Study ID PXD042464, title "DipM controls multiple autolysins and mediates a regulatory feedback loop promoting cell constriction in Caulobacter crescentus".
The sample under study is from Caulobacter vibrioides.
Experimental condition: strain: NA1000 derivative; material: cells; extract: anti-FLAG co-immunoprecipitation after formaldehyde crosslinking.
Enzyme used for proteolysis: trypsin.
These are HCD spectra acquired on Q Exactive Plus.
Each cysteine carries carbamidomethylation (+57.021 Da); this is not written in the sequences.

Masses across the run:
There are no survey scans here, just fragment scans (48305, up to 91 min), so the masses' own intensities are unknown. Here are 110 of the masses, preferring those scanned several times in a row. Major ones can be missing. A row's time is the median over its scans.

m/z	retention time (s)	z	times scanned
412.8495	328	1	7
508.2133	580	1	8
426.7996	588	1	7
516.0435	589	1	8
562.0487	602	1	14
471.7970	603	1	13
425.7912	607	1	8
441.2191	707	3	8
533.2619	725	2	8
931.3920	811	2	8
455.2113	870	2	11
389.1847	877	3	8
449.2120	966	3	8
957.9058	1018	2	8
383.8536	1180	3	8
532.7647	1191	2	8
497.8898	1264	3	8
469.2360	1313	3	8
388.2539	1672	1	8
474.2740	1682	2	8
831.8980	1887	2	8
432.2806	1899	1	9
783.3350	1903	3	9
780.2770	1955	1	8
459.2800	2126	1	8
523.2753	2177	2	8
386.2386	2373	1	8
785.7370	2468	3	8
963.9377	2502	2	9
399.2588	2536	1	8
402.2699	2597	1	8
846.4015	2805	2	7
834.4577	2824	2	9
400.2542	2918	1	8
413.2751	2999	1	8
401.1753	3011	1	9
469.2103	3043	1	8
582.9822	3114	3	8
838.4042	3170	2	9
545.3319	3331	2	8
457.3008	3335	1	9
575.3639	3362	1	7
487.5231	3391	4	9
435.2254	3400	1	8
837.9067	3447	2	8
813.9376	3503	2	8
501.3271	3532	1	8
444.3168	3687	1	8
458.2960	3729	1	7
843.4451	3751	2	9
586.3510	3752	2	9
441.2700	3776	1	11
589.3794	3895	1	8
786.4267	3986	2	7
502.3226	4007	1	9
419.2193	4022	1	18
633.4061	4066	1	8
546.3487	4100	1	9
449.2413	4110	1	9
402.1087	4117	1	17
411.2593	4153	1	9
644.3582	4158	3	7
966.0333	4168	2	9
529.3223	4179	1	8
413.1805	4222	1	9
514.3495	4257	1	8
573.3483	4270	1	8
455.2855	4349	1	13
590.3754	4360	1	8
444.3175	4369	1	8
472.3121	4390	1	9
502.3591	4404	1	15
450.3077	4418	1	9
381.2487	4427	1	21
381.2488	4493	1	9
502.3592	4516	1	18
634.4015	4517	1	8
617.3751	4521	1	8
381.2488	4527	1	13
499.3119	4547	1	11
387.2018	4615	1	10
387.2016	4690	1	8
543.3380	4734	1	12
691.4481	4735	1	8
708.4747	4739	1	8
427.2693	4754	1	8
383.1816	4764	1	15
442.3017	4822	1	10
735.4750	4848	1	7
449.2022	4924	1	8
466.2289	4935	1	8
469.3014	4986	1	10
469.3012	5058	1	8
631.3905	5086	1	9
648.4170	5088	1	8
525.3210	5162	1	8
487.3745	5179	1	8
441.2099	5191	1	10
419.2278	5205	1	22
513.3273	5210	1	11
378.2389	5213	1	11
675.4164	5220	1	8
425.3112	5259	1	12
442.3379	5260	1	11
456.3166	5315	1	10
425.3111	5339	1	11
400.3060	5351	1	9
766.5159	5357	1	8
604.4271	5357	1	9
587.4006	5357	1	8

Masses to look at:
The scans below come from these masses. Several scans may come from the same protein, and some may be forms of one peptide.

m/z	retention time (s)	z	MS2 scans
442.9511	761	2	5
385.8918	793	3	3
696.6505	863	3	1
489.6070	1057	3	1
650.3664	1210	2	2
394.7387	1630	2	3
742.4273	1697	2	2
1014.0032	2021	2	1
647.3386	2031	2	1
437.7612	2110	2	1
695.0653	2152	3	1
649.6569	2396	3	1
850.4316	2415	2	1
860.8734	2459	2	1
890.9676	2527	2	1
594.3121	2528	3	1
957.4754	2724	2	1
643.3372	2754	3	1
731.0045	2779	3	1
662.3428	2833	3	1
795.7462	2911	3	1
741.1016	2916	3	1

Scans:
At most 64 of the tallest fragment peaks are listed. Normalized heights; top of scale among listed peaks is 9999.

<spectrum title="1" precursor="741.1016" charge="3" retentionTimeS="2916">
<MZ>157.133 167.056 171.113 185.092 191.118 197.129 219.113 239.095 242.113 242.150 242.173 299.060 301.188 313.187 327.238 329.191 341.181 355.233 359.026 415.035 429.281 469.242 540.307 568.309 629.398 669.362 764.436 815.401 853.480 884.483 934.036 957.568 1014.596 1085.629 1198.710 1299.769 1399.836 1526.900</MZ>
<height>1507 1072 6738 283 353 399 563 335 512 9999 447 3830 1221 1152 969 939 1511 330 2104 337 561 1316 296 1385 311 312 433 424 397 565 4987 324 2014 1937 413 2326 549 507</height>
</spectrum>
Assignment: AVAIPSGVQVTLAGQTVTVKGPK
Match probability: 99%
From: Large ribosomal subunit protein uL6 (rplF, B8H4E9)
Fragment matches: 301.19 [y3], 429.28 [y4], 629.40 [y6], 957.57 [y9], 1014.60 [y10], 1085.63 [y11], 1198.71 [y12], 1299.77 [y13], 1526.90 [y15], 934.04 [y19^2+], 171.11 [b2], 242.15 [b3], 355.23 [b4], 327.24 [a4], 185.09 [int. PS], 242.11 [int. PSG], 341.18 [int. PSGV], 469.24 [int. PSGVQ], 568.31 [int. PSGVQV]

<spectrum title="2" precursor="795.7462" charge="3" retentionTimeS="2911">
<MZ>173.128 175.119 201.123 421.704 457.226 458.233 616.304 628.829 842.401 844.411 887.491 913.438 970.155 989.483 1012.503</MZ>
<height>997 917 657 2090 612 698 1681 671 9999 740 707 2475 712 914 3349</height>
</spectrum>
Assignment: ILKEFGDADIATVVAPEASPADR
Match probability: 90%
From: 3-deoxy-manno-octulosonate cytidylyltransferase (CCNA_03029, A0A0H3CB80)
Fragment matches: 175.12 [y1], 458.23 [y4], 616.30 [y6], 842.40 [y8], 421.70 [y8^2+], 913.44 [y9], 457.23 [y9^2+], 1012.50 [y10], 628.83 [b12-H2O^2+], 173.13 [int. TV-CO], 201.12 [int. TV]

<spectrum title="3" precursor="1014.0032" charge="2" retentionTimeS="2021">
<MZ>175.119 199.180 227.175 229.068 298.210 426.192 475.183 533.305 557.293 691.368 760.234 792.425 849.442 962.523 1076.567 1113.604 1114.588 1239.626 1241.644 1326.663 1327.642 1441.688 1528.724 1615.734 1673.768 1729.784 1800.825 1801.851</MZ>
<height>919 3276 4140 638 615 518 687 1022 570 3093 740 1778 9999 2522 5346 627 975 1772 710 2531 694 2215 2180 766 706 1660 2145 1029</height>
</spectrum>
Assignment: LLAGGSSDSYNLGTGTGTTVR
Match probability: 99%
From: UDP-glucose 4-epimerase (CCNA_02466, A0A0H3CAI7)
Fragment matches: 175.12 [y1], 533.31 [y5], 691.37 [y7], 792.43 [y8], 849.44 [y9], 962.52 [y10], 1076.57 [y11], 1239.63 [y12], 1326.66 [y13], 1441.69 [y14], 1528.72 [y15], 1615.73 [y16], 1729.78 [y18], 1800.83 [y19], 227.18 [b2], 298.21 [b3], 199.18 [a2]

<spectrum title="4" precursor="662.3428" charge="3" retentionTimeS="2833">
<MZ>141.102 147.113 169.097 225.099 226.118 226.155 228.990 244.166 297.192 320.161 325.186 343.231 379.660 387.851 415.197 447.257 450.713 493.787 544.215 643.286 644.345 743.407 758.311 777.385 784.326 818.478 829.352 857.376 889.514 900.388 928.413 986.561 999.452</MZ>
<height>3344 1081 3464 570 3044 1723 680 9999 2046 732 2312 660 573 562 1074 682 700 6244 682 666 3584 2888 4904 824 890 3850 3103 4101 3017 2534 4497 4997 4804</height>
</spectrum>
Assignment: GFSHDVDVAAPAGVTFAVPK
Match probability: 99%
From: Large ribosomal subunit protein uL6 (rplF, B8H4E9)
Fragment matches: 147.11 [y1], 244.17 [y2], 343.23 [y3], 818.48 [y8], 889.51 [y9], 986.56 [y10], 493.79 [y10^2+], 544.22 [b5], 643.29 [b6], 758.31 [b7], 379.66 [b7^2+], 857.38 [b8], 928.41 [b9], 999.45 [b10], 226.16 [y2-H2O], 141.10 [int. AP-CO], 169.10 [int. AP], 225.10 [int. SH], 226.12 [int. PAG], 320.16 [int. TFA], 325.19 [int. PAGV]

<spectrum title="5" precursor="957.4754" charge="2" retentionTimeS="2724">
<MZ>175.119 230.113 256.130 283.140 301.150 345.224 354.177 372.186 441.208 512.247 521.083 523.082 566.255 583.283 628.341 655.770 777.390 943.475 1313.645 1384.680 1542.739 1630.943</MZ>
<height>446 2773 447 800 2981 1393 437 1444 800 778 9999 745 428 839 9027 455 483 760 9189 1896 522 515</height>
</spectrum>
Assignment: TQAASAAPSWSIDPADVAR
Match probability: 99%
From: Ubiquinone biosynthesis O-methyltransferase (ubiG, B8H209)
Fragment matches: 175.12 [y1], 345.22 [y3], 628.34 [y6], 943.48 [y9], 1313.65 [y12], 1384.68 [y13], 1542.74 [y15], 230.11 [b2], 301.15 [b3], 372.19 [b4], 283.14 [b3-H2O], 354.18 [b4-H2O], 441.21 [b5-H2O], 512.25 [b6-H2O], 583.28 [b7-H2O], 256.13 [int. APS]

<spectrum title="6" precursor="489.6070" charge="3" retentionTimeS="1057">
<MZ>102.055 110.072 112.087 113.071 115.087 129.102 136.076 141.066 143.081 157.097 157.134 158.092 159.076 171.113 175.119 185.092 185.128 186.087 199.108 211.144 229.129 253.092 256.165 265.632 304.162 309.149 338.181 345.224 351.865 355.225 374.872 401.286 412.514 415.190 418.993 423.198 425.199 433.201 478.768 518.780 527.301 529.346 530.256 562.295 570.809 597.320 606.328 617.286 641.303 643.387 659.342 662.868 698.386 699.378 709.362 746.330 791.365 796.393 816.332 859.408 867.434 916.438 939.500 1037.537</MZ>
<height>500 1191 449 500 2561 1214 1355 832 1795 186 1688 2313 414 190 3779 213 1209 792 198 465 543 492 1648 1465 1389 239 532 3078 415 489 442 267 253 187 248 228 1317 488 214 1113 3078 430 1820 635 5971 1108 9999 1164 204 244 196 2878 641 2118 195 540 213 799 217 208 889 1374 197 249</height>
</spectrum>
Assignment: AAIASPTRPAADVAR
Match probability: 99%
From: Methyltransferase (CCNA_02340, A0A0H3CA74)
Fragment matches: 175.12 [y1], 345.22 [y3], 699.38 [y7], 478.77 [y9^2+], 570.81 [y11^2+], 606.33 [y12^2+], 662.87 [y13^2+], 698.39 [y14^2+], 143.08 [b2], 256.17 [b3], 158.09 [y1-NH3], 229.13 [y2-NH3], 939.50 [y9-NH3], 518.78 [y10-NH3^2+], 562.30 [y11-NH3^2+], 597.32 [y12-H2O^2+], 115.09 [a2], 141.07 [int. AS-H2O], 157.10 [int. SP-CO], 157.13 [int. AI-CO], 159.08 [int. AS], 171.11 [int. VA], 185.09 [int. SP], 185.13 [int. AI], 199.11 [int. PT], 112.09 [imm(R-NH3)]
Likely interfering peptide: NAIDHGLESPEER, charge 3, m/z 489.57; its peaks: 186.09 [b2], 304.16 [y2], 433.20 [y3], 530.26 [y4], 617.29 [y5], 746.33 [y6], 916.44 [y8]

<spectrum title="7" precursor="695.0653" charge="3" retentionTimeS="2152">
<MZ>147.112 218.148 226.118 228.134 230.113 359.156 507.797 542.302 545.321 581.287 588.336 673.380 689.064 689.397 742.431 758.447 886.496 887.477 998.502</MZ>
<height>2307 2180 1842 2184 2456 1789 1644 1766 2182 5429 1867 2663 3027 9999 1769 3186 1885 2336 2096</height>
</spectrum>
Assignment: QTEIKIAGIDKQAVGEIAAK
Match probability: 90%
From: Large ribosomal subunit protein uL6 (rplF, B8H4E9)
Fragment matches: 147.11 [y1], 218.15 [y2], 588.34 [y6], 758.45 [y8], 886.50 [y9], 507.80 [y10^2+], 742.43 [y15^2+], 230.11 [b2], 359.16 [b3], 689.06 [precursor-H2O^3+], 689.40 [precursor-NH3^3+], 228.13 [int. AVG]

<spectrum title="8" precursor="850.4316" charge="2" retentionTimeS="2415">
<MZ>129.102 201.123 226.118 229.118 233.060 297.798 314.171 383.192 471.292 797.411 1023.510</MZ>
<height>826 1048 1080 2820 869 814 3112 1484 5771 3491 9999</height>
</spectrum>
Assignment: YSLEALPEPNDPQVK
Match probability: 60%
From: SOUL domain heme-binding protein (CCNA_02632, A0A0H3C9K4), if the peptide is right
Fragment matches: 471.29 [y4], 797.41 [y7], 1023.51 [y9], 129.10 [y1-H2O], 201.12 [int. SL], 226.12 [int. PQ], 314.17 [int. LEA]

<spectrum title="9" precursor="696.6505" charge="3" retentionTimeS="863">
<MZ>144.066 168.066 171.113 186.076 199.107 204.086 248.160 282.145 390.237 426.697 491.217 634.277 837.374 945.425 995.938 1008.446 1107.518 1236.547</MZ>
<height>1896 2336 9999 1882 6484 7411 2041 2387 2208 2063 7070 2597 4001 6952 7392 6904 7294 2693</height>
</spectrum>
Assignment: PTTDAAASHEVDASESEAATK
Match probability: 90%
From: TetR-family transcriptional regulator (CCNA_02161, A0A0H3C9Q1)
Fragment matches: 248.16 [y2], 390.24 [y4], 1008.45 [y10], 1107.52 [y11], 1236.55 [y12], 837.37 [y17^2+], 945.43 [y19^2+], 995.94 [y20^2+], 199.11 [b2], 426.70 [b9^2+], 491.22 [b10^2+], 282.15 [b3-H2O], 171.11 [a2]

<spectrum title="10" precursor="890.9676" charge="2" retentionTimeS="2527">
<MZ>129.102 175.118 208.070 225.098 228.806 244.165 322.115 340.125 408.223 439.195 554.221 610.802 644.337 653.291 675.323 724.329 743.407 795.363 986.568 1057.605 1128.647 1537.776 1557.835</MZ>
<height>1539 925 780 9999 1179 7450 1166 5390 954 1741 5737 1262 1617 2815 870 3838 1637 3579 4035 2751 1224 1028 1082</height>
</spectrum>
Compared with scan 4, the neutral mass is about 204.09 Da lighter. Shared peaks include scan 4's y2 and y10. Moved by the same mass: scan 4's b5 to 340.13 (b3 here), b6 to 439.20 (b4 here), b7 to 554.22 (b5 here), b8 to 653.29 (b6 here), b9 to 724.33 (b7 here).
Assignment: SHDVDVAAPAGVTFAVPK
Match probability: 99%
From: Large ribosomal subunit protein uL6 (rplF, B8H4E9)
Fragment matches: 244.17 [y2], 986.57 [y10], 1057.61 [y11], 1128.65 [y12], 225.10 [b2], 340.13 [b3], 439.20 [b4], 554.22 [b5], 653.29 [b6], 724.33 [b7], 795.36 [b8], 610.80 [b13^2+], 1537.78 [b16], 129.10 [y1-H2O], 322.12 [b3-H2O], 675.32 [b14-H2O^2+]

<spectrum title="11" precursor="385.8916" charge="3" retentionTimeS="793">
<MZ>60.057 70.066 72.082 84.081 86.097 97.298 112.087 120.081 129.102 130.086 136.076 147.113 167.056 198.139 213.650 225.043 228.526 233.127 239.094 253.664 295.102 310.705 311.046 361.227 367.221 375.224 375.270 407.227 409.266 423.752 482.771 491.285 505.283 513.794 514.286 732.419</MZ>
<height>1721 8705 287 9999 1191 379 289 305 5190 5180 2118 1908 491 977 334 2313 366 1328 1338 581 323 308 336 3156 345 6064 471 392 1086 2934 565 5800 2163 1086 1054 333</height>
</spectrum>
Assignment: RIRPPEPYK
Match probability: 99%
From: Large ribosomal subunit protein uL6 (rplF, B8H4E9)
Fragment matches: 147.11 [y1], 407.23 [y3], 213.65 [b3^2+], 310.71 [b5^2+], 375.22 [b6^2+], 423.75 [b7^2+], 505.28 [b8^2+], 129.10 [y1-H2O], 130.09 [y1-NH3], 409.27 [b3-NH3], 253.66 [b4-NH3^2+], 732.42 [b6-NH3], 70.07 [imm(P)], 84.08 [imm(K-NH3)], 86.10 [imm(L/I)], 112.09 [imm(R-NH3)], 136.08 [imm(Y)]

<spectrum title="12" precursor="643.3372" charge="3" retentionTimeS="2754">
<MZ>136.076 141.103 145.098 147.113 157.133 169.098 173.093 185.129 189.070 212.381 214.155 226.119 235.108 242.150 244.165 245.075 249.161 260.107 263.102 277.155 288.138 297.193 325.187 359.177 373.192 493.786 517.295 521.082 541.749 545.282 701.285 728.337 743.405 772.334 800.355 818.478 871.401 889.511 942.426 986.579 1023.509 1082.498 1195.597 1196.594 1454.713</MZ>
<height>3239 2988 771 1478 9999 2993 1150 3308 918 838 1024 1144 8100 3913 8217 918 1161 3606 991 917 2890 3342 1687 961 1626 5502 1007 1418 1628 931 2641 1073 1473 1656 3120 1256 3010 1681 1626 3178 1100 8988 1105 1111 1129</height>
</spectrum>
Against scan 4, the neutral mass is about 57.02 Da lighter. The peaks in common include scan 4's y1, y2, y8, y9, y10 and y10^2+. Shifted by that mass: scan 4's b7 to 701.29 (b6 here), b8 to 800.36 (b7 here), b9 to 871.40 (b8 here), b10 to 942.43 (b9 here).
Assignment: FSHDVDVAAPAGVTFAVPK
Match probability: 99%
From: Large ribosomal subunit protein uL6 (rplF, B8H4E9)
Fragment matches: 147.11 [y1], 244.17 [y2], 818.48 [y8], 889.51 [y9], 986.58 [y10], 493.79 [y10^2+], 235.11 [b2], 701.29 [b6], 800.36 [b7], 871.40 [b8], 942.43 [b9], 226.12 [int. PAG], 242.15 [int. VAA], 325.19 [int. PAGV]

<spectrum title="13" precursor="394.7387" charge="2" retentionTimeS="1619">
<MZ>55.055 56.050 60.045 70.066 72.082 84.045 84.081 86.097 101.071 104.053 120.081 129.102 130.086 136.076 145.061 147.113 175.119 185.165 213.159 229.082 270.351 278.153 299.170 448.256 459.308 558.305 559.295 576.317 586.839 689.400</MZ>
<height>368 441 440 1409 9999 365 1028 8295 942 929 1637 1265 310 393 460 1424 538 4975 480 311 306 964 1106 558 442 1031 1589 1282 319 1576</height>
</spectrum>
Assignment: VLQGLMK
Match probability: 99%
From: Low-affinity zinc transport protein (CCNA_00323, A0A0H3C3B1)
Fragment matches: 147.11 [y1], 278.15 [y2], 448.26 [y4], 576.32 [y5], 689.40 [y6], 213.16 [b2], 129.10 [y1-H2O], 130.09 [y1-NH3], 559.30 [y5-NH3], 185.17 [a2], 299.17 [int. LQG], 72.08 [imm(V)], 84.05 [imm(Q-NH3)], 84.08 [imm(K-NH3)], 86.10 [imm(L/I)], 101.07 [imm(Q)], 104.05 [imm(M)]

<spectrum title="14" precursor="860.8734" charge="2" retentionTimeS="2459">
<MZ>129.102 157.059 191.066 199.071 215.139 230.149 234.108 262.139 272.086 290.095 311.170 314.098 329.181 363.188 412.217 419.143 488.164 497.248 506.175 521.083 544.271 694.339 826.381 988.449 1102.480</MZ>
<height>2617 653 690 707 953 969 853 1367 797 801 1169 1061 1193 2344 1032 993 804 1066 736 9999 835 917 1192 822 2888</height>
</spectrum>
Assignment: SSDTDINYMMTVTKD
Match probability: 99%
From: Ubiquinone biosynthesis O-methyltransferase (ubiG, B8H209)
Fragment matches: 262.14 [y2], 363.19 [y3], 694.34 [y6], 988.45 [y8], 1102.48 [y9], 290.10 [b3], 506.18 [b5], 157.06 [b2-H2O], 272.09 [b3-H2O], 488.16 [b5-H2O]

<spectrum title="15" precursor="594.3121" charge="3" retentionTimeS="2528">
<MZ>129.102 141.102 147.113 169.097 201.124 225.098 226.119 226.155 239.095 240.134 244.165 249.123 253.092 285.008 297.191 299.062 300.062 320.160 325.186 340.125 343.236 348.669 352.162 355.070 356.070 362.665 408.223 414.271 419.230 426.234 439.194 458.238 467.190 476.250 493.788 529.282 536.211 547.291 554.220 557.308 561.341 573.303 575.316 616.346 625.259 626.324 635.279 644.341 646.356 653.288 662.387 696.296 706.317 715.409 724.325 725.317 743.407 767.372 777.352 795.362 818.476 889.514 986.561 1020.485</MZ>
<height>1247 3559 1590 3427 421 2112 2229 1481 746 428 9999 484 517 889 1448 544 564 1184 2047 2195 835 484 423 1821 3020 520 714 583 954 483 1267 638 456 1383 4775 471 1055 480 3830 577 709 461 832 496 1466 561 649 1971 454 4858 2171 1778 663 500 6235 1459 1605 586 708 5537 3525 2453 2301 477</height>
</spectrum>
Same neutral mass as scan 10, in a different charge state and at about the same time. The peaks in common include scan 10's b3, b4, b5, b6, b7, b8, y2 and y10.
Assignment: SHDVDVAAPAGVTFAVPK
Match probability: 99%
From: Large ribosomal subunit protein uL6 (rplF, B8H4E9)
Fragment matches: 147.11 [y1], 244.17 [y2], 343.24 [y3], 414.27 [y4], 561.34 [y5], 662.39 [y6], 818.48 [y8], 889.51 [y9], 986.56 [y10], 493.79 [y10^2+], 225.10 [b2], 340.13 [b3], 439.19 [b4], 554.22 [b5], 653.29 [b6], 724.33 [b7], 362.67 [b7^2+], 795.36 [b8], 129.10 [y1-H2O], 226.16 [y2-H2O], 536.21 [b5-H2O], 635.28 [b6-H2O], 706.32 [b7-H2O], 777.35 [b8-H2O], 767.37 [a8], 141.10 [int. AP-CO], 169.10 [int. AP], 201.12 [int. VT], 226.12 [int. PAG], 240.13 [int. AAP], 249.12 [int. TF], 253.09 [int. HD], 320.16 [int. TFA], 325.19 [int. PAGV], 352.16 [int. HDV], 419.23 [int. VTFA], 426.23 [int. PAGVT], 467.19 [int. HDVD], 573.30 [int. PAGVTF]

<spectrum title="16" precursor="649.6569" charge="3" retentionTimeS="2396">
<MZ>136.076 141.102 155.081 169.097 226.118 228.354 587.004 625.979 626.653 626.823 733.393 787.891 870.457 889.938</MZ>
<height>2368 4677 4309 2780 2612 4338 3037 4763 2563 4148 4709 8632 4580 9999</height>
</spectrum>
Assignment: APGFGAGHGPLDHGWTLRT
Match probability: 90%
From: hydroxymethylpyrimidine kinase (CCNA_03331, A0A0H3CC24)
Fragment matches: 733.39 [y6], 870.46 [y7], 626.82 [y11^2+], 787.89 [y15^2+], 889.94 [y17^2+], 625.98 [y18^3+], 169.10 [b2], 226.12 [b3], 141.10 [a2], 155.08 [int. PG]

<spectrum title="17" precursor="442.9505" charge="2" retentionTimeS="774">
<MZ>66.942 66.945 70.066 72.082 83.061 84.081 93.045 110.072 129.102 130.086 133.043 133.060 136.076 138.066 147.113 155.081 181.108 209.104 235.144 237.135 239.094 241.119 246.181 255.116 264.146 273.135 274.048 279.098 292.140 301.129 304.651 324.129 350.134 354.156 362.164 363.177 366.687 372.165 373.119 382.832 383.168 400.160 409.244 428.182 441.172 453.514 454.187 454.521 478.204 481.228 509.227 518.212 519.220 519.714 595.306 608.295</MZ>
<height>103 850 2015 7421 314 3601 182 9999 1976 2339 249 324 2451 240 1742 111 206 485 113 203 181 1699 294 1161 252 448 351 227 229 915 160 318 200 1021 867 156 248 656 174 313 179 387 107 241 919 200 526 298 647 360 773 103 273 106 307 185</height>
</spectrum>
Assignment: no peptide assigned

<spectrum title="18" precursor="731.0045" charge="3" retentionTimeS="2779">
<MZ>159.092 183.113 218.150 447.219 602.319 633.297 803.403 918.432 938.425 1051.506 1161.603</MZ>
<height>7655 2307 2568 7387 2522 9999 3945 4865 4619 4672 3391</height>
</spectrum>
Assignment: GKTPDQSDLAEMDGLWNDAK
Match probability: 90%
From: Nucleoside triphosphate pyrophosphohydrolase (CCNA_01821, A0A0H3C8A3)
Fragment matches: 218.15 [y2], 447.22 [y4], 633.30 [y5], 803.40 [y7], 918.43 [y8], 159.09 [imm(W)]

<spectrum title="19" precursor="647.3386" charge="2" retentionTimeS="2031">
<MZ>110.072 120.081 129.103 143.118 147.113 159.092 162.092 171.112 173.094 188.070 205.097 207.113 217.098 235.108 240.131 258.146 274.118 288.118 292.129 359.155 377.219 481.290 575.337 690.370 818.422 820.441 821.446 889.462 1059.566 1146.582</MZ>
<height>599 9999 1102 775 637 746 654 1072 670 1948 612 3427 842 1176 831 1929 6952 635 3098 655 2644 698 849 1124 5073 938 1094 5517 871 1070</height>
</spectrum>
Assignment: FSGLAGADTVEVK
Match probability: 99%
From: SOUL domain heme-binding protein (CCNA_02632, A0A0H3C9K4)
Fragment matches: 147.11 [y1], 575.34 [y5], 690.37 [y6], 818.42 [y8], 889.46 [y9], 1059.57 [y11], 235.11 [b2], 292.13 [b3], 129.10 [y1-H2O], 217.10 [b2-H2O], 274.12 [b3-H2O], 207.11 [a2], 143.12 [int. GL-CO], 171.11 [int. GL], 240.13 [int. SGL-H2O], 258.15 [int. SGL], 288.12 [int. ADT], 120.08 [imm(F)]

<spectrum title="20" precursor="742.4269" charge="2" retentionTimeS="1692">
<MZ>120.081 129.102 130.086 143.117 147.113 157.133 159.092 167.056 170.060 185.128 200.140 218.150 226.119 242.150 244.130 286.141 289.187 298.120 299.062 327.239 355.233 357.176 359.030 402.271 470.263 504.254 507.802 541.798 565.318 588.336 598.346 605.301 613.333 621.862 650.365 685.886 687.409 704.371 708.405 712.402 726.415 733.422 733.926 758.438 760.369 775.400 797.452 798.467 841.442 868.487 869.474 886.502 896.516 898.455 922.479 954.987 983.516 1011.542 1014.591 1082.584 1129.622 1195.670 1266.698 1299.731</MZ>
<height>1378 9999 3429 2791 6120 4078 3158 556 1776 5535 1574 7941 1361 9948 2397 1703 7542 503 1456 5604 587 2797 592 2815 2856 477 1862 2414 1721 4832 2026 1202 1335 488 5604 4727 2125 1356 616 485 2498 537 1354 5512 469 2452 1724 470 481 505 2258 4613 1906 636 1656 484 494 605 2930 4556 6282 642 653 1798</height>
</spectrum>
Compared with scan 7, this peptide measures about 599.33 Da lighter. Shared peaks include scan 7's y1, y2, y6, y8, y9 and y10^2+.
Assignment: IAGIDKQAVGEIAAK
Match probability: 99%
From: Large ribosomal subunit protein uL6 (rplF, B8H4E9)
Fragment matches: 147.11 [y1], 218.15 [y2], 289.19 [y3], 402.27 [y4], 588.34 [y6], 687.41 [y7], 758.44 [y8], 886.50 [y9], 1014.59 [y10], 507.80 [y10^2+], 1129.62 [y11], 565.32 [y11^2+], 621.86 [y12^2+], 1299.73 [y13], 650.37 [y13^2+], 685.89 [y14^2+], 185.13 [b2], 242.15 [b3], 355.23 [b4], 470.26 [b5], 726.42 [b7], 797.45 [b8], 896.52 [b9], 1082.58 [b11], 541.80 [b11^2+], 1195.67 [b12], 1266.70 [b13], 129.10 [y1-H2O], 130.09 [y1-NH3], 200.14 [y2-H2O], 868.49 [y9-H2O], 869.47 [y9-NH3], 613.33 [y12-NH3^2+], 708.41 [b7-H2O], 157.13 [a2], 327.24 [a4], 733.42 [precursor-H2O^2+], 733.93 [precursor-NH3^2+], 244.13 [int. DK], 286.14 [int. GID], 357.18 [int. AGID]
Likely interfering peptide: WQITREDQDKFAVTSQNR, charge 3, m/z 741.37; its peaks: 504.25 [y4], 605.30 [y5], 704.37 [y6], 922.48 [y8]

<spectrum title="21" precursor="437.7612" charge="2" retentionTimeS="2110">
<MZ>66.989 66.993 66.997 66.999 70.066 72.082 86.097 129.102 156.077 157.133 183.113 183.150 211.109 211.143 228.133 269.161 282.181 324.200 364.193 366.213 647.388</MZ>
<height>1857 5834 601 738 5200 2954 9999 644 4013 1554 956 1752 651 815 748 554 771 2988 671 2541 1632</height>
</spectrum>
Assignment: INPLAPIH
Match probability: 98%
From: Low-affinity zinc transport protein (CCNA_00323, A0A0H3C3B1)
Fragment matches: 156.08 [y1], 269.16 [y2], 366.21 [y3], 647.39 [y6], 324.20 [y6^2+], 228.13 [b2], 211.11 [b2-NH3], 183.15 [int. PL-CO], 211.14 [int. PL], 282.18 [int. PLA], 70.07 [imm(P)], 86.10 [imm(L/I)]

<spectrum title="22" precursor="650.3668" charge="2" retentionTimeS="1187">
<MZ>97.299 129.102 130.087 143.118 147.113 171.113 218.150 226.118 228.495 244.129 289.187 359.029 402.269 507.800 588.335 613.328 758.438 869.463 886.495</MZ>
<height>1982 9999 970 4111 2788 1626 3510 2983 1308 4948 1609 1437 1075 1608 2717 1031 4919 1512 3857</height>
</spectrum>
Against scan 20, the neutral mass is about 184.12 Da lighter. Shared peaks include that scan's y1, y2, y3, y4, y6, y8, y9 and y10^2+. Shifted by that mass: that scan's b4 to 171.11 (b2 here), b8 to 613.33 (b6 here).
Assignment: GIDKQAVGEIAAK
Match probability: 99%
From: Large ribosomal subunit protein uL6 (rplF, B8H4E9)
Fragment matches: 147.11 [y1], 218.15 [y2], 289.19 [y3], 402.27 [y4], 588.34 [y6], 758.44 [y8], 886.50 [y9], 507.80 [y10^2+], 171.11 [b2], 613.33 [b6], 129.10 [y1-H2O], 130.09 [y1-NH3], 869.46 [y9-NH3], 143.12 [a2], 244.13 [int. DK]

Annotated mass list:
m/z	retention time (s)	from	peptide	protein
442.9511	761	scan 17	unknown	-
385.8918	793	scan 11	RIRPPEPYK	rplF
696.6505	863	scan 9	PTTDAAASHEVDASESEAATK	TetR-family transcriptional regulator (A0A0H3C9Q1)
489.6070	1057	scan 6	AAIASPTRPAADVAR	Methyltransferase (A0A0H3CA74)
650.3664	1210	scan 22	GIDKQAVGEIAAK	rplF
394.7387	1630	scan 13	VLQGLMK	Low-affinity zinc transport protein (A0A0H3C3B1)
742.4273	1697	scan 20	IAGIDKQAVGEIAAK	rplF
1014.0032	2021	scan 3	LLAGGSSDSYNLGTGTGTTVR	UDP-glucose 4-epimerase (A0A0H3CAI7)
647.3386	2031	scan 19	FSGLAGADTVEVK	SOUL domain heme-binding protein (A0A0H3C9K4)
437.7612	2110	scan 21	INPLAPIH	Low-affinity zinc transport protein (A0A0H3C3B1)
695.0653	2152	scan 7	QTEIKIAGIDKQAVGEIAAK	rplF
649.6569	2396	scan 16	APGFGAGHGPLDHGWTLRT	hydroxymethylpyrimidine kinase (A0A0H3CC24)
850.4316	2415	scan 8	YSLEALPEPNDPQVK (uncertain)	SOUL domain heme-binding protein (A0A0H3C9K4), if the peptide is right
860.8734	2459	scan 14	SSDTDINYMMTVTKD	ubiG
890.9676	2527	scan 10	SHDVDVAAPAGVTFAVPK	rplF
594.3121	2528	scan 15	SHDVDVAAPAGVTFAVPK	rplF
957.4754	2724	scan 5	TQAASAAPSWSIDPADVAR	ubiG
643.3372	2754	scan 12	FSHDVDVAAPAGVTFAVPK	rplF
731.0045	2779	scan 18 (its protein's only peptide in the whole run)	GKTPDQSDLAEMDGLWNDAK	Nucleoside triphosphate pyrophosphohydrolase (A0A0H3C8A3) (rests on one peptide)
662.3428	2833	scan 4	GFSHDVDVAAPAGVTFAVPK	rplF
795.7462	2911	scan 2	ILKEFGDADIATVVAPEASPADR	3-deoxy-manno-octulosonate cytidylyltransferase (A0A0H3CB80)
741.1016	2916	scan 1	AVAIPSGVQVTLAGQTVTVKGPK	rplF

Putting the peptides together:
- Scans 1, 4, 7, 10, 11, 12, 15, 20 and 22: 8 peptides of Large ribosomal subunit protein uL6 (rplF, B8H4E9). These scans cover residues 8-30, 108-147 and 150-158 of its 177 residues.
- Scans 5 and 14: 2 peptides of Ubiquinone biosynthesis O-methyltransferase (ubiG, B8H209). These scans cover residues 2-20 and 238-252 of its 252 residues.
- Scans 13 and 21: 2 peptides of Low-affinity zinc transport protein (CCNA_00323, A0A0H3C3B1). These scans cover residues 83-89 and 181-188 of its 365 residues.